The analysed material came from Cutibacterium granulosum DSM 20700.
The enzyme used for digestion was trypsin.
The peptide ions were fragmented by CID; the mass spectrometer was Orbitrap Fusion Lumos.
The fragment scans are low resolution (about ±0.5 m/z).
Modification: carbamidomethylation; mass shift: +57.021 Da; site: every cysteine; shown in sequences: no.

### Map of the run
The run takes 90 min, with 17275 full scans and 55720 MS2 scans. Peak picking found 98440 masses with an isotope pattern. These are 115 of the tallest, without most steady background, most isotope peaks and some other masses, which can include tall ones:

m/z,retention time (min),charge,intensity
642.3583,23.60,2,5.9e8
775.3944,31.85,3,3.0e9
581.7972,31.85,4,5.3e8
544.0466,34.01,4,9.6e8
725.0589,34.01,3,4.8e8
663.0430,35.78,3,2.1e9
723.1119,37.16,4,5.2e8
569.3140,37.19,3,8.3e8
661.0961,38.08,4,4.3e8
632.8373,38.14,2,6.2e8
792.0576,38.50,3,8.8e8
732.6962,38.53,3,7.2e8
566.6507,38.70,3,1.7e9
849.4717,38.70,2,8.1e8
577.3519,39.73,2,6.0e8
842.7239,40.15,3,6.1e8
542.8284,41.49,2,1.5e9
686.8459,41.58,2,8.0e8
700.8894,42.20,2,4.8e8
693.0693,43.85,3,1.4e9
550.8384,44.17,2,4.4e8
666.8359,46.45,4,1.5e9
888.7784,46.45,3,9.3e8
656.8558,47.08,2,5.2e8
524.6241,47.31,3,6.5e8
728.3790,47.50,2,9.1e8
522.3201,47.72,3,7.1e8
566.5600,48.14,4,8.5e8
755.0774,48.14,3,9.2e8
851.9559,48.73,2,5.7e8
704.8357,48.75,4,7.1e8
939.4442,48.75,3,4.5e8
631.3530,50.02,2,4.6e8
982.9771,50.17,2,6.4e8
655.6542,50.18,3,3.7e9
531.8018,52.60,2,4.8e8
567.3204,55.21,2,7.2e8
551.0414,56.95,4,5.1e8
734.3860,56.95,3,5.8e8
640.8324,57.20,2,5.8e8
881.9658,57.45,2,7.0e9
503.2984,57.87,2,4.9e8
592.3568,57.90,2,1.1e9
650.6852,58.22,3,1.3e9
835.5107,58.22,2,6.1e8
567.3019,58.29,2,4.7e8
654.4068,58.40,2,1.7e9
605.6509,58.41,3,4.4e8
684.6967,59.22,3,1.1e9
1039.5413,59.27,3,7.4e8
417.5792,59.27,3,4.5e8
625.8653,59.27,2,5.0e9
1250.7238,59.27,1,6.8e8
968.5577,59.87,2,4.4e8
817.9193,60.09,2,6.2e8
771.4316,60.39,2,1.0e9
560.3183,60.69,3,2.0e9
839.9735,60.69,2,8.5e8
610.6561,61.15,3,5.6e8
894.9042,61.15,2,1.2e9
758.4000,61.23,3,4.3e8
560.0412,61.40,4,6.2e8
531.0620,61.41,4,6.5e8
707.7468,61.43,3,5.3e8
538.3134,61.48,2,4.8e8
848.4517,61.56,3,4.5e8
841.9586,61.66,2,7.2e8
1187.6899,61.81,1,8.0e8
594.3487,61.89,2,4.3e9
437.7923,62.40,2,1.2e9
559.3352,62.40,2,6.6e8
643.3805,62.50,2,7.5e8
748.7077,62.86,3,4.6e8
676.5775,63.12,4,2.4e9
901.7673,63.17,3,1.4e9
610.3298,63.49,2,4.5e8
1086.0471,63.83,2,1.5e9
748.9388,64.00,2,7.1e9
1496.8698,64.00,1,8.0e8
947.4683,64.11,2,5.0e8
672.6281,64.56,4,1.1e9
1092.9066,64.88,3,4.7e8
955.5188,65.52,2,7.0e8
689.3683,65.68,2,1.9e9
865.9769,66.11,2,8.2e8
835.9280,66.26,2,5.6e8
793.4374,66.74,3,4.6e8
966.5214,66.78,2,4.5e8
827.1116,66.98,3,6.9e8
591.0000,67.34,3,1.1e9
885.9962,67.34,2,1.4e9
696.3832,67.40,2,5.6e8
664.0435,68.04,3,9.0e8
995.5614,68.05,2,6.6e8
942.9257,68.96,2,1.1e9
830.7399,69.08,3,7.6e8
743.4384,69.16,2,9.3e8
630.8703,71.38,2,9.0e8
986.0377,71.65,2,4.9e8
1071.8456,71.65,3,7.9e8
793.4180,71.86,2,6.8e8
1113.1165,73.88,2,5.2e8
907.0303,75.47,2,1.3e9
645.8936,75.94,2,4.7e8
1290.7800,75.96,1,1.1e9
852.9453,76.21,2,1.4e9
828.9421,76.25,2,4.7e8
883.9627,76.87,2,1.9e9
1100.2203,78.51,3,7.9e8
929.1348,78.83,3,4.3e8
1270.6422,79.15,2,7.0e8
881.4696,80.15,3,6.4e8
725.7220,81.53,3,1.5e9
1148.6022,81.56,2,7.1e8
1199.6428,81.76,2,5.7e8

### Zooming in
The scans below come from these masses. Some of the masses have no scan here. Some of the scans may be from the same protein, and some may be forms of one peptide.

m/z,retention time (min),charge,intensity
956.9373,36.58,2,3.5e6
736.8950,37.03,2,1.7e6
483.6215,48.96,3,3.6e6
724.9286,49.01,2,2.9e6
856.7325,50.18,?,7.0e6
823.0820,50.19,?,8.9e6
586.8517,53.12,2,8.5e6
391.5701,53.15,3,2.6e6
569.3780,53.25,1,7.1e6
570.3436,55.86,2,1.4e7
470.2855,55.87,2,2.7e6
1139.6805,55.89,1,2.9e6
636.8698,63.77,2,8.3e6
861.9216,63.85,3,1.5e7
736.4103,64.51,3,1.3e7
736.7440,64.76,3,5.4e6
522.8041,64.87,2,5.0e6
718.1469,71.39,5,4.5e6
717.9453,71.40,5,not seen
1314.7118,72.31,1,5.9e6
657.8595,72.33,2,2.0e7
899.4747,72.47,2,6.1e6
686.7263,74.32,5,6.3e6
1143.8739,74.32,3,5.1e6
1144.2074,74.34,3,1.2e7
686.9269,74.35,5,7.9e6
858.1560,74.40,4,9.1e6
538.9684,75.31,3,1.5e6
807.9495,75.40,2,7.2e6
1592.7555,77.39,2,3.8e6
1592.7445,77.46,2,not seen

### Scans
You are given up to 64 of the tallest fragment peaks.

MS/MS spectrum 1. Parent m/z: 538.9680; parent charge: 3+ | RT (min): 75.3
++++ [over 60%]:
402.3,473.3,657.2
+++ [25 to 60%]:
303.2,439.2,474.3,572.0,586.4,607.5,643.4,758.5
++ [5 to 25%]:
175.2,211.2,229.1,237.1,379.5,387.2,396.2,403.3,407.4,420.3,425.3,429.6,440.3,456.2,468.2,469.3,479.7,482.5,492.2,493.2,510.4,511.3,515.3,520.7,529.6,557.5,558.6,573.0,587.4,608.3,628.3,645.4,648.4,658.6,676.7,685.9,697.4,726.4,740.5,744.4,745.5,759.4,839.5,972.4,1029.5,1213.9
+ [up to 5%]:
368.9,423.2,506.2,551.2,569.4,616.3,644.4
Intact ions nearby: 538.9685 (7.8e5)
Annotation: 175.2 (y1 +R) | 303.2 (y2 +Q) | 402.3 (y3 +V) | 586.4 (y5 +LA) | 643.4 (y6 +G) | 758.5 (y7 +D) | 379.5 (y7++) | 628.3 (y12++) | 685.9 (y13++ +D) | 744.4 (b7) | 972.4 (b9 +ID) | 607.5 (b12++ +GLA) | 657.2 (b13++ +V) | 740.5 (y7-H2O) | 726.4 (b7-H2O) | 839.5 (b8-H2O) | 420.3 (b8-H2O++) | 237.1 (y4++ or b4++) | 473.3 (y4 or b4) | 515.3 (y10++ or b10++) | 572.0 (y11++ or b11++) | 1029.5 (b10 or y10) | 403.3 (y3 isotope) | 587.4 (y5 isotope) | 644.4 (y6 isotope) | 745.5 (b7 isotope) | 759.4 (y7 isotope)
Peptide call: MLDLIASIDGLAVQR
Probability correct: 0.99

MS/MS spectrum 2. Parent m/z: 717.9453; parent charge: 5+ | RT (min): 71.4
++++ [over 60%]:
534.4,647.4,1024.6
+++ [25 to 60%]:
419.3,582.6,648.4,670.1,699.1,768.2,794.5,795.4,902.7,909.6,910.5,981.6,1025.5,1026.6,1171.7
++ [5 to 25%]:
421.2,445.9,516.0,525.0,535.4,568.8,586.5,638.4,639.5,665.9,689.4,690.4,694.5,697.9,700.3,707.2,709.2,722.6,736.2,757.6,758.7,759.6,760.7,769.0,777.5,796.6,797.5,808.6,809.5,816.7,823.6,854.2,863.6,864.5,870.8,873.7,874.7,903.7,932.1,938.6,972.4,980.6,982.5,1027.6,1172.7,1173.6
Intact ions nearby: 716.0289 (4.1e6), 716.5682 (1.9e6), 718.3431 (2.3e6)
Annotation: 419.3 (y3 +LMR) | 534.4 (y4 +D) | 647.4 (y5 +I) | 794.5 (y6 +F) | 909.6 (y7 +D) | 1024.6 (y8 +D) | 1171.7 (y9 +F) | 586.5 (y9++) | 582.6 (b10++) | 759.6 (b14++) | 823.6 (b16++ +AG) | 768.2 (b22+++) | 777.5 (y6-NH3) | 854.2 (y14++ or y23+++) | 535.4 (y4 isotope) | 648.4 (y5 isotope) | 910.5 (y7 isotope) | 1025.5 (y8 isotope) | 1172.7 (y9 isotope)
Peptide call: RTGSFSVQYHPDAAAGPHDAVHLFDDFIDLMR
Probability correct: 0.99

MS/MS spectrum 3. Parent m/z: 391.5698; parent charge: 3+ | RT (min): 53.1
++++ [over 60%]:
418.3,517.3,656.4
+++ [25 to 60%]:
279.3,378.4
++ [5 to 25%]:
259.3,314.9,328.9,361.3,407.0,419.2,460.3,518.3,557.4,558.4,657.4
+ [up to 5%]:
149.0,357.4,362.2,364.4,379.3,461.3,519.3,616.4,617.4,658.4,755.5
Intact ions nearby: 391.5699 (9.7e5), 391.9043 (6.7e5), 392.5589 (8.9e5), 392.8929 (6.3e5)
Annotation: 361.3 (y2 +WR) | 418.3 (y3 +G) | 517.3 (y4 +V) | 259.3 (y4++) | 616.4 (y5 +V) | 357.4 (y6++ +P) | 460.3 (b4) | 557.4 (b5 +P) | 279.3 (b5++) | 656.4 (b6 +V) | 328.9 (b6++) | 755.5 (b7 +V) | 378.4 (b7++) | 407.0 (b8++ +G) | 362.2 (y2 isotope) | 419.2 (y3 isotope) | 461.3 (b4 isotope) | 518.3 (y4 isotope) | 558.4 (b5 isotope) | 617.4 (y5 isotope) | 657.4 (b6 isotope)
Peptide call: KFALPVVGWR
Probability correct: 0.99

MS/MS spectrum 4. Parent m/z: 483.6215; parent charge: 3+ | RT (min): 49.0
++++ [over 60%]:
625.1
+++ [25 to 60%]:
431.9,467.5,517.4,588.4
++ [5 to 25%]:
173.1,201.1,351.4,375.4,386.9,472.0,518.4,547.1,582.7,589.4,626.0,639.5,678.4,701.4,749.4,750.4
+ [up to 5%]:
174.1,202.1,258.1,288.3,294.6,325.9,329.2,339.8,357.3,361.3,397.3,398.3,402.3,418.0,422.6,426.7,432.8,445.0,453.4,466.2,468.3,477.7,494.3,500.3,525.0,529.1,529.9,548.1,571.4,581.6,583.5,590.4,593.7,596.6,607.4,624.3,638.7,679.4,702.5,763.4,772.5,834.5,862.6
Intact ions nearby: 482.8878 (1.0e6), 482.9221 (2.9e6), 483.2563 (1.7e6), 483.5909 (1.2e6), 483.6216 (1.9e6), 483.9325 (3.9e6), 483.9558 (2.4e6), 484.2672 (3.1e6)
Annotation: 547.1 (y10++) | 625.1 (y12++ +GV) | 201.1 (b2 +SL) | 357.3 (b4 +GV) | 173.1 (a2) | 329.2 (a4)
Peptide call: SLGVPLSTLSPHLK
Probability correct: 0.99

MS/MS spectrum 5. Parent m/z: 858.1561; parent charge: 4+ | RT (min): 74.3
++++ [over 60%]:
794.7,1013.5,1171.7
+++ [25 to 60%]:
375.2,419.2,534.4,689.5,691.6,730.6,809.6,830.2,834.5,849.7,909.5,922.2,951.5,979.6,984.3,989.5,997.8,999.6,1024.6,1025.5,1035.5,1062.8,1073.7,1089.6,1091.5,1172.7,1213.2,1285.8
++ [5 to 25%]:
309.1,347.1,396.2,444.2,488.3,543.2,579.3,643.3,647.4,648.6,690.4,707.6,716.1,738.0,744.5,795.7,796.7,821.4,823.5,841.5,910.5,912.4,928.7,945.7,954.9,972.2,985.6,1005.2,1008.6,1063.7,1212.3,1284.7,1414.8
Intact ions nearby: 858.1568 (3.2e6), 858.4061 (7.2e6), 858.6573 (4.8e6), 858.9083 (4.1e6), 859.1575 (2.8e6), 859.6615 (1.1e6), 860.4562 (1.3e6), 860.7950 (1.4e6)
Against scan 2, this peptide measures about 156.09 Da lighter. Recurring here: that scan's y4, y5, y7, y8 and y9.
Annotation: 534.4 (y4) | 647.4 (y5 +I) | 909.5 (y7 +DF) | 1024.6 (y8 +D) | 1171.7 (y9 +F) | 1284.7 (y10 +L) | 999.6 (y17++) | 1035.5 (y18++ +A) | 738.0 (y20+++ +AA) | 1212.3 (y22++ +PD) | 951.5 (y25+++ +QYH) | 984.3 (y26+++ +V) | 1013.5 (y27+++ +S) | 1091.5 (y29+++ +SF) | 579.3 (b6) | 707.6 (b7 +Q) | 1005.2 (b20++) | 1073.7 (b21++ +H) | 375.2 (b4-H2O) | 689.5 (b7-H2O) | 989.5 (b9-H2O) | 1414.8 (b14-H2O) | 979.6 (a9) | 910.5 (y7 isotope) | 1025.5 (y8 isotope) | 1172.7 (y9 isotope)
Peptide call: TGSFSVQYHPDAAAGPHDAVHLFDDFIDLMR
Probability correct: 0.99

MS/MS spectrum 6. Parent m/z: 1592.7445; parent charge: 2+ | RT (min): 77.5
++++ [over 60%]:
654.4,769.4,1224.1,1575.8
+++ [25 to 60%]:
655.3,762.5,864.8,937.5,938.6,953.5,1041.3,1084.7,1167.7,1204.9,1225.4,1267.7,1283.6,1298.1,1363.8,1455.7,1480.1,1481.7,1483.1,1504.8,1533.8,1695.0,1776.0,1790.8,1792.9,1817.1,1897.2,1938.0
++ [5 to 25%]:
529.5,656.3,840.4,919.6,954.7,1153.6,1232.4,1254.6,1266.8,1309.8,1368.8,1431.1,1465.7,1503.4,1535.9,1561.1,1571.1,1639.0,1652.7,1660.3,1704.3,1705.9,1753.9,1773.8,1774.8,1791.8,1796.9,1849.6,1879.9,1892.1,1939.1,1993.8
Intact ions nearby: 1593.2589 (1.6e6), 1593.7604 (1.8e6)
Annotation: no assignments
Peptide call: unknown

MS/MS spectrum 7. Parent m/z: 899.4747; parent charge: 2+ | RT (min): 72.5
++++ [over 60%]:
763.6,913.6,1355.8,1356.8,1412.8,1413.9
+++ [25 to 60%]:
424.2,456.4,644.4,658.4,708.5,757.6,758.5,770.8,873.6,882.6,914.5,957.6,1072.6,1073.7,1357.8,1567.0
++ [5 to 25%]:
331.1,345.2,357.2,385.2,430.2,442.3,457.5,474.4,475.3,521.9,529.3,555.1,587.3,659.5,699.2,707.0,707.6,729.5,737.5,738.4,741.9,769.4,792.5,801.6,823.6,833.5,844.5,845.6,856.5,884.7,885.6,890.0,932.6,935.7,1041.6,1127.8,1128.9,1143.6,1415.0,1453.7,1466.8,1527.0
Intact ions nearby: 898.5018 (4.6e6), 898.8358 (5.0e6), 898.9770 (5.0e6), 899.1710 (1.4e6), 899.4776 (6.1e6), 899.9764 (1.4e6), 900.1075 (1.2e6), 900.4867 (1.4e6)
Annotation: 345.2 (y3 +GLR) | 474.4 (y4 +E) | 587.3 (y5 +L) | 658.4 (y6 +A) | 729.5 (y7 +A) | 844.5 (y8 +D) | 957.6 (y9 +L) | 1072.6 (y10 +D) | 1143.6 (y11 +A) | 1355.8 (y13 +PD) | 1412.8 (y14 +G) | 707.0 (y14++) | 763.6 (y15++ +L) | 385.2 (b4) | 442.3 (b5 +G) | 424.2 (b5-H2O) | 357.2 (a4) | 890.0 (parent-H2O++) | 659.5 (y6 isotope) | 1073.7 (y10 isotope) | 1356.8 (y13 isotope) | 1413.9 (y14 isotope)
Peptide call: GTLLGPDADLDAALEGLR picked at isotope +1
Probability correct: 0.99

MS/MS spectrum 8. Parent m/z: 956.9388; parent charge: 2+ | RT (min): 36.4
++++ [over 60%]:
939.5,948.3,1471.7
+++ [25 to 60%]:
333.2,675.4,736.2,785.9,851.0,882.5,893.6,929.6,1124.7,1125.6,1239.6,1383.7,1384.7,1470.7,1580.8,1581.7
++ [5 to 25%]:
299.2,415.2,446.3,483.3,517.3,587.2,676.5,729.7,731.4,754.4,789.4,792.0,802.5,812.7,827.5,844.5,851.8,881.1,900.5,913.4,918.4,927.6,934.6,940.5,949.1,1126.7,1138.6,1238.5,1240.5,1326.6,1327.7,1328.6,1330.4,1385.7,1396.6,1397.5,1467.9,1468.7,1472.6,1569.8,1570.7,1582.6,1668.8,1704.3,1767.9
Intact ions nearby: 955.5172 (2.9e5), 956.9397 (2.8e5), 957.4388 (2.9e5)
Annotation: no assignments
Peptide call: not identified

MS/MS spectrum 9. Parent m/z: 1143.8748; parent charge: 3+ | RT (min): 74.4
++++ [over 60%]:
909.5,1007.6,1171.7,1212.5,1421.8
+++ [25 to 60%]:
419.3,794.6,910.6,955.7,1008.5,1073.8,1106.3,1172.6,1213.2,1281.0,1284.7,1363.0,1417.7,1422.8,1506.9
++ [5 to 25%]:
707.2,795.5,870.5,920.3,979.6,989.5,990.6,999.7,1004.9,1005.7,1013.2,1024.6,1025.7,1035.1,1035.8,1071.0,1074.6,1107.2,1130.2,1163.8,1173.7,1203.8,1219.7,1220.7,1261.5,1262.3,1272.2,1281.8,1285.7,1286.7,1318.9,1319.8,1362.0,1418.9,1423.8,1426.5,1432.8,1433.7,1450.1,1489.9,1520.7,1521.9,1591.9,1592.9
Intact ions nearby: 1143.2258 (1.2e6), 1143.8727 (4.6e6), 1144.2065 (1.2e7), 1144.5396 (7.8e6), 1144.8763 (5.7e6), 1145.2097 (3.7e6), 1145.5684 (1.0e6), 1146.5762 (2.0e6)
The same neutral mass as scan 5, in a different charge state and at about the same time. The peaks in common include scan 5's b21++, y7, y8, y9, y10, y17++, y18++ and y22++.
Annotation: 419.3 (y3 +LMR) | 794.6 (y6 +FID) | 909.5 (y7 +D) | 1024.6 (y8 +D) | 1171.7 (y9 +F) | 1284.7 (y10 +L) | 1421.8 (y11 +H) | 1520.7 (y12 +V) | 1591.9 (y13 +A) | 999.7 (y17++) | 1035.1 (y18++ +A) | 1106.3 (y20++ +AA) | 1163.8 (y21++ +D) | 1212.5 (y22++ +P) | 1281.0 (y23++ +H) | 1426.5 (y25++ +QY) | 1592.9 (y28++ +FSV) | 870.5 (b8) | 1007.6 (b9 +H) | 1219.7 (b11 +PD) | 1432.8 (b14 +AAA) | 1489.9 (b15 +G) | 920.3 (b18++ +PHD) | 955.7 (b19++ +A) | 1073.8 (b21++ +VH) | 1130.2 (b22++ +L) | 1203.8 (b23++ +F) | 1261.5 (b24++ +D) | 1318.9 (b25++ +D) | 989.5 (b9-H2O) | 979.6 (a9) | 1004.9 (b20++ or b28+++) | 795.5 (y6 isotope) | 910.6 (y7 isotope) | 990.6 (b9-H2O isotope) | 1008.5 (b9 isotope) | 1025.7 (y8 isotope) | 1172.6 (y9 isotope) | 1220.7 (b11 isotope) | 1285.7 (y10 isotope) | 1422.8 (y11 isotope) | 1433.7 (b14 isotope)
Peptide call: TGSFSVQYHPDAAAGPHDAVHLFDDFIDLMR
Probability correct: 0.99

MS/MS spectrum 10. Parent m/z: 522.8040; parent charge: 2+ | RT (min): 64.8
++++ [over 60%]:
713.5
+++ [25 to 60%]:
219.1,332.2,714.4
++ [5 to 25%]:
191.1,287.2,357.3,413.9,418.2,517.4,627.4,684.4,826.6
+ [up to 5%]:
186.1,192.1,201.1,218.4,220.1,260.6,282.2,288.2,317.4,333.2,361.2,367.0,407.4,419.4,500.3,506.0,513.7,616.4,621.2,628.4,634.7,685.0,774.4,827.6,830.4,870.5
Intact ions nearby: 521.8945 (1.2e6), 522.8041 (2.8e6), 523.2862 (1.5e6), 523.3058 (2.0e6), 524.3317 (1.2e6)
Relative to scan 3, the neutral mass is about 128.09 Da lighter. Recurring here: scan 3's y2, y3, y4 and y6++. Moved by the same mass: scan 3's b4 to 332.2 (b3 here), b7 to 627.4 (b6 here).
Annotation: 361.2 (y2 +WR) | 418.2 (y3 +G) | 517.4 (y4 +V) | 713.5 (y6 +PV) | 357.3 (y6++) | 826.6 (y7 +L) | 413.9 (y7++) | 219.1 (b2 +FA) | 332.2 (b3 +L) | 627.4 (b6 +PVV) | 684.4 (b7 +G) | 870.5 (b8 +W) | 201.1 (b2-H2O) | 191.1 (a2) | 419.4 (y3 isotope) | 628.4 (b6 isotope) | 714.4 (y6 isotope) | 827.6 (y7 isotope)
Peptide call: FALPVVGWR
Probability correct: 0.99

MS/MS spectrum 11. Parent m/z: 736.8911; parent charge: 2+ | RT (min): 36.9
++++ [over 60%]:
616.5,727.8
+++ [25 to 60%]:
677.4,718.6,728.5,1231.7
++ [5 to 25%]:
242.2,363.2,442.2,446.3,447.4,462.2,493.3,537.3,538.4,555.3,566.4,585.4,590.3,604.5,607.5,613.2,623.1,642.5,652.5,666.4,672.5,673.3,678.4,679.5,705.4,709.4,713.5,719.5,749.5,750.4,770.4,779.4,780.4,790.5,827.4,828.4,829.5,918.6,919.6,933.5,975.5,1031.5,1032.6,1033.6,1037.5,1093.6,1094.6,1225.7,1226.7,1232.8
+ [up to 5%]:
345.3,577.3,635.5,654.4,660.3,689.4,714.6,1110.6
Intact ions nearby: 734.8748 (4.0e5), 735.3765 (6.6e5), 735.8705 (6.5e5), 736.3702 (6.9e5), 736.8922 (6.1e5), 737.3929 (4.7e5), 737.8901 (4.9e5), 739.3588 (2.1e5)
Annotation: 363.2 (y3 +STR) | 462.2 (y4 +V) | 590.3 (y5 +Q) | 677.4 (y6 +S) | 790.5 (y7 +I) | 918.6 (y8 +Q) | 1033.6 (y9 +D) | 1231.7 (y11 +PT) | 616.5 (y11++) | 242.2 (b2 +QL) | 555.3 (b5 +PTD) | 1110.6 (b10) | 345.3 (y3-H2O) | 660.3 (y6-NH3) | 537.3 (b5-H2O) | 666.4 (b6-NH3) | 779.4 (b7-NH3) | 1093.6 (b10-NH3) | 727.8 (parent-H2O++) | 678.4 (y6 isotope) | 780.4 (b7-NH3 isotope) | 919.6 (y8 isotope) | 1094.6 (b10-NH3 isotope) | 1232.8 (y11 isotope)
Peptide call: QLPTDQISQVSTR
Probability correct: 0.99

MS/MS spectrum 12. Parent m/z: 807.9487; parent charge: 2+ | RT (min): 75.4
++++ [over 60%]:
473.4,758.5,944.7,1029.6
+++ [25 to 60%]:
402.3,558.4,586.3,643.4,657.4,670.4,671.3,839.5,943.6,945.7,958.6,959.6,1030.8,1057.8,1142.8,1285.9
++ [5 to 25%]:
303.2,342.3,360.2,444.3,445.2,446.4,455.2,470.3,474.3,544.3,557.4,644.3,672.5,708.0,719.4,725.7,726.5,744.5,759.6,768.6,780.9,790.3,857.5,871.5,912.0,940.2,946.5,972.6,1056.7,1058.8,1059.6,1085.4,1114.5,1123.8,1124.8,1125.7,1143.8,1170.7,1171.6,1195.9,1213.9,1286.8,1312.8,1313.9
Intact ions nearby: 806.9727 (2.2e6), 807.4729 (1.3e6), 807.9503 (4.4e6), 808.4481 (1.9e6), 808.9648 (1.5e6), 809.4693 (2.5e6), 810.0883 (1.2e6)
Same neutral mass as scan 1, in a different charge state and at about the same time. The peaks in common include that scan's b7, b9, y2, y3, y6 and y7.
Annotation: 303.2 (y2 +QR) | 402.3 (y3 +V) | 643.4 (y6 +GLA) | 758.5 (y7 +D) | 871.5 (y8 +I) | 958.6 (y9 +S) | 1029.6 (y10 +A) | 1142.8 (y11 +I) | 360.2 (b3 +MLD) | 657.4 (b6 +LIA) | 744.5 (b7 +S) | 857.5 (b8 +I) | 972.6 (b9 +D) | 1312.8 (b13) | 455.2 (b4-H2O) | 726.5 (b7-H2O) | 839.5 (b8-H2O) | 558.4 (a5) | 473.4 (y4 or b4) | 586.3 (b5 or y5) | 1124.8 (b11-H2O or y11-H2O) | 644.3 (y6 isotope) | 759.6 (y7 isotope) | 959.6 (y9 isotope) | 1030.8 (y10 isotope) | 1143.8 (y11 isotope)
Peptide call: MLDLIASIDGLAVQR
Probability correct: 0.99

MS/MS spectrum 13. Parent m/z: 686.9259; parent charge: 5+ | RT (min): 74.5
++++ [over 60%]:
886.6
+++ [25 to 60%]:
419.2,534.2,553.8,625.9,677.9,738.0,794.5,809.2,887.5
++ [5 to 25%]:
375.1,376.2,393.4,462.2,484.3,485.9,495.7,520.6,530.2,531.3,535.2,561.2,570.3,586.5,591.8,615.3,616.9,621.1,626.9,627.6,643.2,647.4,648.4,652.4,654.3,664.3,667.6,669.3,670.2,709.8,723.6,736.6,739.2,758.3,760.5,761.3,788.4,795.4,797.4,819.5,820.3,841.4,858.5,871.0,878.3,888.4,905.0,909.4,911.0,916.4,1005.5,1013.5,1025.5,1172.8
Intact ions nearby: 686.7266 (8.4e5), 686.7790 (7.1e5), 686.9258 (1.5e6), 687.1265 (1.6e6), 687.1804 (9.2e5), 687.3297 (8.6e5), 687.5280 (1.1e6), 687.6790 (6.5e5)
Annotation: 419.2 (y3 +LMR) | 534.2 (y4 +D) | 647.4 (y5 +I) | 794.5 (y6 +F) | 909.4 (y7 +D) | 586.5 (y9++ +FD) | 738.0 (y20+++) | 393.4 (b4) | 375.1 (b4-H2O) | 462.2 (b5-H2O) | 561.2 (b6-H2O) | 911.0 (b18-H2O++) | 795.4 (y6 isotope)
Peptide call: TGSFSVQYHPDAAAGPHDAVHLFDDFIDLMR picked at isotope +1
Probability correct: 0.70
Runners-up: TGSFSVQ[Deamidated]YHPDAAAGPHDAVHLFDDFIDLMR - 0.10; none of these - 0.20

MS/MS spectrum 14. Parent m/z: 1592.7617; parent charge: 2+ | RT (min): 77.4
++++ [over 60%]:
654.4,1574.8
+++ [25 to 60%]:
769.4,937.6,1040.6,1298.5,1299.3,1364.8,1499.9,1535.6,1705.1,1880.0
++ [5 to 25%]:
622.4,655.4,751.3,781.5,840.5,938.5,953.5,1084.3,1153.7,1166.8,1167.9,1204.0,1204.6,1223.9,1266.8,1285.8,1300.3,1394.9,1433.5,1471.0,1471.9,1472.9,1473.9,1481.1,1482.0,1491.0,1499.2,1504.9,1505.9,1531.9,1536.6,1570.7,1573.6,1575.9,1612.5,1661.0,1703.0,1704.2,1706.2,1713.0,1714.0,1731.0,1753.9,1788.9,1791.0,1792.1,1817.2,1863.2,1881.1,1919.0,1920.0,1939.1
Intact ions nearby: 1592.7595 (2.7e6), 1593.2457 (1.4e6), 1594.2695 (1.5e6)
Annotation: 654.4 (y6) | 769.4 (y7 +N[Deamidated]) | 840.5 (y8 +A) | 953.5 (y9 +L) | 1040.6 (y10 +S) | 1153.7 (y11 +L) | 1266.8 (y12 +L) | 1394.9 (y13 +Q) | 1531.9 (y14 +H) | 1880.0 (y17 +CMG) | 1535.6 (y27++) | 1791.0 (b15) | 1919.0 (b16 +Q) | 1285.8 (y23++ or b23-H2O++) | 655.4 (y6 isotope) | 1792.1 (b15 isotope) | 1881.1 (y17 isotope) | 1920.0 (b16 isotope)
Peptide call: DLQEEYPIFGICMGHQLLSLAN[Deamidated]GADTYK
Probability correct: 0.80
Runners-up: none of these - 0.20

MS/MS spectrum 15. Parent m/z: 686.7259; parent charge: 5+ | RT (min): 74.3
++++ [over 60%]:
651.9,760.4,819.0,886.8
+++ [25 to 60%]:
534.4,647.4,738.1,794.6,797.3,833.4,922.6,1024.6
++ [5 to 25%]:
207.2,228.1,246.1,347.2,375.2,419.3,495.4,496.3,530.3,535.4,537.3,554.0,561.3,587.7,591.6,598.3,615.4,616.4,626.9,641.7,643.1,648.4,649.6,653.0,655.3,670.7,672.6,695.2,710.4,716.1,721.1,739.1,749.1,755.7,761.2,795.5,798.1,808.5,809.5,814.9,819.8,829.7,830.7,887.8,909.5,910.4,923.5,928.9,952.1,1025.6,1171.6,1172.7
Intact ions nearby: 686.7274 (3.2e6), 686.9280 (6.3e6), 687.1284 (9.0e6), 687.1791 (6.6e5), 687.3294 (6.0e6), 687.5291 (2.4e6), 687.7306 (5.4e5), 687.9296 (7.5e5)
Same neutral mass as scan 5, at another charge and at about the same time. Shared peaks include that scan's y4, y5, y7, y8, y9 and y20+++.
Annotation: 419.3 (y3 +LMR) | 534.4 (y4 +D) | 647.4 (y5 +I) | 794.6 (y6 +F) | 909.5 (y7 +D) | 1024.6 (y8 +D) | 1171.6 (y9 +F) | 643.1 (y10++ +L) | 922.6 (y15++) | 738.1 (y20+++) | 246.1 (b3 +TGS) | 670.7 (b20+++) | 228.1 (b3-H2O) | 375.2 (b4-H2O) | 561.3 (b6-H2O) | 535.4 (y4 isotope) | 648.4 (y5 isotope) | 795.5 (y6 isotope) | 1025.6 (y8 isotope) | 1172.7 (y9 isotope)
Peptide call: TGSFSVQYHPDAAAGPHDAVHLFDDFIDLMR
Probability correct: 0.90

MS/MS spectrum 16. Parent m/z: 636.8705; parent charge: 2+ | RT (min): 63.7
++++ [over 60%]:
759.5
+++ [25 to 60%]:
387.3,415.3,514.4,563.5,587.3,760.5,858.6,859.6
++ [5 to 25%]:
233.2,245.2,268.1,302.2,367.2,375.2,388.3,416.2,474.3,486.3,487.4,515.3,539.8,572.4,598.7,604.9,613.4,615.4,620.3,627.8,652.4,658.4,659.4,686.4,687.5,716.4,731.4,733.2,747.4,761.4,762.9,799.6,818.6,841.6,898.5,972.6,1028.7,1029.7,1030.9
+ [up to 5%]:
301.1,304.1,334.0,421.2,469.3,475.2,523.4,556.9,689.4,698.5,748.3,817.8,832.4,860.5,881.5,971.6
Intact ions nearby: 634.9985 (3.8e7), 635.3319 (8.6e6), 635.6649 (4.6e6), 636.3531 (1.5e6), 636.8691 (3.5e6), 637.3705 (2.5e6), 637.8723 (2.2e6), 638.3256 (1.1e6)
Annotation: 304.1 (y2 +ER) | 375.2 (y3 +A) | 474.3 (y4 +V) | 587.3 (y5 +L) | 658.4 (y6 +A) | 759.5 (y7 +T) | 858.6 (y8 +V) | 971.6 (y9 +L) | 1028.7 (y10 +G) | 563.5 (y11++ +P) | 245.2 (b2 +FP) | 302.2 (b3 +G) | 415.3 (b4 +L) | 514.4 (b5 +V) | 615.4 (b6 +T) | 686.4 (b7 +A) | 799.6 (b8 +L) | 898.5 (b9 +V) | 841.6 (y8-NH3) | 387.3 (a4) | 486.3 (a5 or y9++) | 627.8 (parent-H2O++) | 416.2 (b4 isotope) | 475.2 (y4 isotope) | 515.3 (b5 isotope) | 659.4 (y6 isotope) | 760.5 (y7 isotope)
Peptide call: FPGLVTALVAER
Probability correct: 0.99

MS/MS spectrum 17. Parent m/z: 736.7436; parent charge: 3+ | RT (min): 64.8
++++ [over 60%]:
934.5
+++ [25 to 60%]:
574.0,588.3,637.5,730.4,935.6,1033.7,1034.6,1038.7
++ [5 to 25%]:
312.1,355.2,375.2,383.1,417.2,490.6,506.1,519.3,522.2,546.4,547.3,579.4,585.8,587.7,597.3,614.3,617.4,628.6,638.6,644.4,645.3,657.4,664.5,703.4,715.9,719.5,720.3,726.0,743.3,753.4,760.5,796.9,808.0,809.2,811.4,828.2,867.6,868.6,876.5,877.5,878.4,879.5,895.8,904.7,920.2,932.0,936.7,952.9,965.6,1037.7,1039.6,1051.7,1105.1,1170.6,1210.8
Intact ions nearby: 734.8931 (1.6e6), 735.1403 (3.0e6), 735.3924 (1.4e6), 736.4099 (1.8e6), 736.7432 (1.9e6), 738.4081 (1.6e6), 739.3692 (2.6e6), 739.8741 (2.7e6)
Annotation: 417.2 (y3 +LER) | 546.4 (y4 +E) | 617.4 (y5 +A) | 730.4 (y6 +L) | 877.5 (y7 +F) | 934.5 (y8 +G) | 1033.7 (y9 +V) | 1170.6 (y10 +H) | 585.8 (y10++) | 614.3 (y11++ +G) | 597.3 (b5) | 753.4 (b7 +GV) | 867.6 (b8 +N) | 1037.7 (b10 +LG) | 519.3 (b10++) | 588.3 (b11++ +H) | 637.5 (b12++ +V) | 628.6 (b12-H2O++) | 547.3 (y4 isotope) | 868.6 (b8 isotope) | 935.6 (y8 isotope) | 1034.6 (y9 isotope)
Peptide call: RVPMLGVNLGHVGFLAELER picked at isotope +1
Probability correct: 0.99

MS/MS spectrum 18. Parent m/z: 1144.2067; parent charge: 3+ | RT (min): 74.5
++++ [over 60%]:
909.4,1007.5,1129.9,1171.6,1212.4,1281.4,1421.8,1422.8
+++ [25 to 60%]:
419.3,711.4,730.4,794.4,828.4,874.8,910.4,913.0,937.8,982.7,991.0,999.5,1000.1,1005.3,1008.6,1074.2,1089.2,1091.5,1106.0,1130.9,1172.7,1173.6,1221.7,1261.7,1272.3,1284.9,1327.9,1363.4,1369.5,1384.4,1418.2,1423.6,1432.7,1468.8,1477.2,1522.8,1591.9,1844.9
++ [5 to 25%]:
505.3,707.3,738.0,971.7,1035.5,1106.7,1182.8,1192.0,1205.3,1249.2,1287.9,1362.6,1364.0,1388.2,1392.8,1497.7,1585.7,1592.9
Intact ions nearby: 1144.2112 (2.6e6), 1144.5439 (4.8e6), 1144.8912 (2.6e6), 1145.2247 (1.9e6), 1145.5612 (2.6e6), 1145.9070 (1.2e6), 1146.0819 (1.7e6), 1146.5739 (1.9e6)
Annotation: no assignments
Peptide call: not identified

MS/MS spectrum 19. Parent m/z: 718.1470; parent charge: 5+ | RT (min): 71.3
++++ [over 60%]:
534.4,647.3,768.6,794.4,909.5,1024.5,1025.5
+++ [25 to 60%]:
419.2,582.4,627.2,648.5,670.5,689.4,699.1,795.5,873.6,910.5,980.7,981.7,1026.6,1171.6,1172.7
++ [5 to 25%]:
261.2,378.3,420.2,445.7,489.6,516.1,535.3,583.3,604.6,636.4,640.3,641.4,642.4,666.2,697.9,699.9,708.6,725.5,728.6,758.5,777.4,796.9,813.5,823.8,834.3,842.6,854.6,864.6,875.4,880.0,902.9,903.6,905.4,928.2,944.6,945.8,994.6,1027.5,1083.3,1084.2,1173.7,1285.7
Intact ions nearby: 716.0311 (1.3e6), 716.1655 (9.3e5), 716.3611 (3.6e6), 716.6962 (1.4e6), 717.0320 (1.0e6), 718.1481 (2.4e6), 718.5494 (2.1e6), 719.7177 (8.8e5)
Annotation: 419.2 (y3 +LMR) | 534.4 (y4 +D) | 647.3 (y5 +I) | 794.4 (y6 +F) | 909.5 (y7 +D) | 1024.5 (y8 +D) | 1171.6 (y9 +F) | 636.4 (b6) | 582.4 (b10++) | 823.8 (b16++) | 689.4 (b20+++) | 1083.3 (b21++ +V) | 777.4 (y6-NH3) | 535.3 (y4 isotope) | 648.5 (y5 isotope) | 795.5 (y6 isotope) | 910.5 (y7 isotope) | 1172.7 (y9 isotope)
Peptide call: RTGSFSVQYHPDAAAGPHDAVHLFDDFIDLMR picked at isotope +1
Probability correct: 0.90
Runners-up: RTGSFSVQ[Deamidated]YHPDAAAGPHDAVHLFDDFIDLMR - 0.10

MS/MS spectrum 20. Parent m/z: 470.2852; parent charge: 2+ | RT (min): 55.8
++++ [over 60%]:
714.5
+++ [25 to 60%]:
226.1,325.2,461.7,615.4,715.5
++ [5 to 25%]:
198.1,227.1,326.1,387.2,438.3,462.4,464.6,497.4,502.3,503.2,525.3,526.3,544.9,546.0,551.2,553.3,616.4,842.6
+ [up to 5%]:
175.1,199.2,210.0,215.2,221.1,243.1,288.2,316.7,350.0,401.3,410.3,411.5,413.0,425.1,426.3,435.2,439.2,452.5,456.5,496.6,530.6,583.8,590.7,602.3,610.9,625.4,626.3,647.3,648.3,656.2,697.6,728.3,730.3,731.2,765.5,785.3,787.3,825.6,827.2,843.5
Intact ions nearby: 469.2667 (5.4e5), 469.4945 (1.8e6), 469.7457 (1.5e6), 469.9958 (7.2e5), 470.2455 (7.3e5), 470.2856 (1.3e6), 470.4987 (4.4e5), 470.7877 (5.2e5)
Annotation: 175.1 (y1 +R) | 288.2 (y2 +I) | 387.2 (y3 +V) | 502.3 (y4 +D) | 615.4 (y5 +I) | 714.5 (y6 +V) | 842.6 (y7 +Q) | 226.1 (b2 +PQ) | 325.2 (b3 +V) | 438.3 (b4 +I) | 553.3 (b5 +D) | 765.5 (b7 +VI) | 198.1 (a2) | 410.3 (a4) | 525.3 (a5) | 461.7 (parent-H2O++) | 439.2 (b4 isotope) | 503.2 (y4 isotope) | 616.4 (y5 isotope) | 715.5 (y6 isotope) | 843.5 (y7 isotope)
Peptide call: PQVIDVIR
Probability correct: 0.99

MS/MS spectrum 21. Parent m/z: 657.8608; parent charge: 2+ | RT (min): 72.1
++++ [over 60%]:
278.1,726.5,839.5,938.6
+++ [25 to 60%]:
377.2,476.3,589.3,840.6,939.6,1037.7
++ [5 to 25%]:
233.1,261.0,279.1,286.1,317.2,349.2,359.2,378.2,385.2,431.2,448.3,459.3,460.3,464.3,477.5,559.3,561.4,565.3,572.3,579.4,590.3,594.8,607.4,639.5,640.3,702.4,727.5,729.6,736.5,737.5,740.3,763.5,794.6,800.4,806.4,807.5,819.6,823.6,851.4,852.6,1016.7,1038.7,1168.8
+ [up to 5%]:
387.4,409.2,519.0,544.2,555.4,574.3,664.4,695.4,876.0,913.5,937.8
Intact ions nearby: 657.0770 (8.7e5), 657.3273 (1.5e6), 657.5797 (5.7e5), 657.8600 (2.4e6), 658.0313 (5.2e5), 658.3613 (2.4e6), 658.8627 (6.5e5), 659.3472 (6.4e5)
Annotation: 317.2 (y3 +GLK) | 464.3 (y4 +F) | 579.4 (y5 +D) | 726.5 (y6 +F) | 839.5 (y7 +L) | 938.6 (y8 +V) | 1037.7 (y9 +V) | 278.1 (b2 +YN) | 377.2 (b3 +V) | 476.3 (b4 +V) | 589.3 (b5 +L) | 736.5 (b6 +F) | 851.4 (b7 +D) | 1168.8 (b10 +FGL) | 359.2 (b3-H2O) | 459.3 (b4-NH3) | 572.3 (b5-NH3) | 349.2 (a3) | 448.3 (a4) | 378.2 (b3 isotope) | 477.5 (b4 isotope) | 590.3 (b5 isotope) | 727.5 (y6 isotope) | 840.6 (y7 isotope) | 852.6 (b7 isotope) | 939.6 (y8 isotope) | 1038.7 (y9 isotope)
Peptide call: YNVVLFDFGLK
Probability correct: 0.99

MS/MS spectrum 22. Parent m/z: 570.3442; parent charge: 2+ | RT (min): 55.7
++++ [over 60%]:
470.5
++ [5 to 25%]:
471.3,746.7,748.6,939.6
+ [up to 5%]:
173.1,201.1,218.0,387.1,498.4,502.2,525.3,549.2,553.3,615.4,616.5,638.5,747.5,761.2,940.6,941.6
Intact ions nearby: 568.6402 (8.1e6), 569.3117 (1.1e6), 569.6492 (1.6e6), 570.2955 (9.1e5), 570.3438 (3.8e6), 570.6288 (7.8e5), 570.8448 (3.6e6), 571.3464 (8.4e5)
Against scan 20, this peptide measures about 200.12 Da heavier. The two peak together, so the shorter may have broken off the longer in the ion source. The peaks in common include that scan's y4 and y5. Moved by the same mass: scan 20's b3 to 525.3 (b5 here), b4 to 638.5 (b6 here).
Annotation: 502.2 (y4) | 615.4 (y5 +I) | 939.6 (y8 +PQV) | 470.5 (y8++) | 201.1 (b2 +SI) | 525.3 (b5 +PQV) | 638.5 (b6 +I) | 173.1 (a2) | 616.5 (y5 isotope) | 940.6 (y8 isotope)
Peptide call: SIPQVIDVIR
Probability correct: 0.90

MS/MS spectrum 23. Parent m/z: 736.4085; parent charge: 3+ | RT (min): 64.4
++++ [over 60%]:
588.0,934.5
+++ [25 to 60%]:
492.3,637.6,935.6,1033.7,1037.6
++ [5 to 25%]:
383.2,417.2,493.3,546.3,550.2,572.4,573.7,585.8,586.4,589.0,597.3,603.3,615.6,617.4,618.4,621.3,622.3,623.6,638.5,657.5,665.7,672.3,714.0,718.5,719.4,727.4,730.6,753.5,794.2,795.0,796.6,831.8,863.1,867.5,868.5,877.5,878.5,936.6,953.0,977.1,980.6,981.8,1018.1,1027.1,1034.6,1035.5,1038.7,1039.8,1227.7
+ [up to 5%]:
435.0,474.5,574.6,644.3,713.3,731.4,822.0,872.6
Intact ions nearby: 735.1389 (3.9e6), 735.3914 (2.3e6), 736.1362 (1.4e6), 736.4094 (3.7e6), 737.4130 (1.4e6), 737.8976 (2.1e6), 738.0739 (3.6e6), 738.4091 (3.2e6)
Annotation: 417.2 (y3 +LER) | 546.3 (y4 +E) | 617.4 (y5 +A) | 877.5 (y7 +FL) | 934.5 (y8 +G) | 1033.7 (y9 +V) | 585.8 (y10++ +H) | 1227.7 (y11 +G) | 597.3 (b5) | 753.5 (b7 +GV) | 867.5 (b8 +N) | 980.6 (b9 +L) | 1037.6 (b10 +G) | 588.0 (b11++ +H) | 637.6 (b12++ +V) | 665.7 (b13++ +G) | 953.0 (b18++) | 618.4 (y5 isotope) | 868.5 (b8 isotope) | 878.5 (y7 isotope) | 935.6 (y8 isotope) | 1038.7 (b10 isotope)
Peptide call: RVPMLGVNLGHVGFLAELER
Probability correct: 0.99

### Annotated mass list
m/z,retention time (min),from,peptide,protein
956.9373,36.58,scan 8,unknown,-
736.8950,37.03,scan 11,QLPTDQISQVSTR,carA
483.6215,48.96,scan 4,SLGVPLSTLSPHLK,ArsR family transcriptional regulator (U1FFB3)
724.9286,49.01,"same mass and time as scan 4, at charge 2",SLGVPLSTLSPHLK,ArsR family transcriptional regulator (U1FFB3)
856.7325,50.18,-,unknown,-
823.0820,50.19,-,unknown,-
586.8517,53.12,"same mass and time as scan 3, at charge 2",KFALPVVGWR,ppnK
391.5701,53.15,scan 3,KFALPVVGWR,ppnK
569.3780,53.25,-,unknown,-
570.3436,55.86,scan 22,SIPQVIDVIR,carA
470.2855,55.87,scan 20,PQVIDVIR,carA
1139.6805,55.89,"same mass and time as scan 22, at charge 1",SIPQVIDVIR,carA
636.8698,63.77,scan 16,FPGLVTALVAER,ArsR family transcriptional regulator (U1FFB3)
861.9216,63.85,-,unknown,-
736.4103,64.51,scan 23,RVPMLGVNLGHVGFLAELER,ppnK
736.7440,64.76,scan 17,RVPMLGVNLGHVGFLAELER picked at isotope +1,ppnK
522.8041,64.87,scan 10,FALPVVGWR,ppnK
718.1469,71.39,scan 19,RTGSFSVQYHPDAAAGPHDAVHLFDDFIDLMR picked at isotope +1,carA
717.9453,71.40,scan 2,RTGSFSVQYHPDAAAGPHDAVHLFDDFIDLMR,carA
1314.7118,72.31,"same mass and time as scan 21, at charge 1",YNVVLFDFGLK,carA
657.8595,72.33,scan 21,YNVVLFDFGLK,carA
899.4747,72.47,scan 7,GTLLGPDADLDAALEGLR picked at isotope +1,carA
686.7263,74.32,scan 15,TGSFSVQYHPDAAAGPHDAVHLFDDFIDLMR,carA
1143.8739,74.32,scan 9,TGSFSVQYHPDAAAGPHDAVHLFDDFIDLMR,carA
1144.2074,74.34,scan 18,unknown,-
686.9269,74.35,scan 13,TGSFSVQYHPDAAAGPHDAVHLFDDFIDLMR picked at isotope +1 (uncertain),carA
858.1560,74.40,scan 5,TGSFSVQYHPDAAAGPHDAVHLFDDFIDLMR,carA
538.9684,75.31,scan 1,MLDLIASIDGLAVQR,ppnK
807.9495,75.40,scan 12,MLDLIASIDGLAVQR,ppnK
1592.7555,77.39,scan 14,DLQEEYPIFGICMGHQLLSLAN[Deamidated]GADTYK (uncertain),"carA, if the peptide is right"
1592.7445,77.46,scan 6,unknown,-

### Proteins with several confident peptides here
- Scans 1, 3, 10, 12, 17 and 23: 4 peptides of NAD kinase (ppnK, U1F190). These scans cover residues 85-104, 158-172 and 284-293 of its 299 residues.
- Scans 2, 5, 7, 9, 11, 13, 15, 19, 20, 21 and 22: 7 peptides of Carbamoyl phosphate synthase small chain (carA, A0A9X5LTP2). These scans cover residues 129-146, 149-161, 171-181, 226-235 and 323-354 of its 365 residues. Scan 14 may belong here too.
- Scans 4 and 16: 2 peptides of ArsR family transcriptional regulator (H641_02137, U1FFB3). These scans cover residues 48-61 and 91-102 of its 106 residues.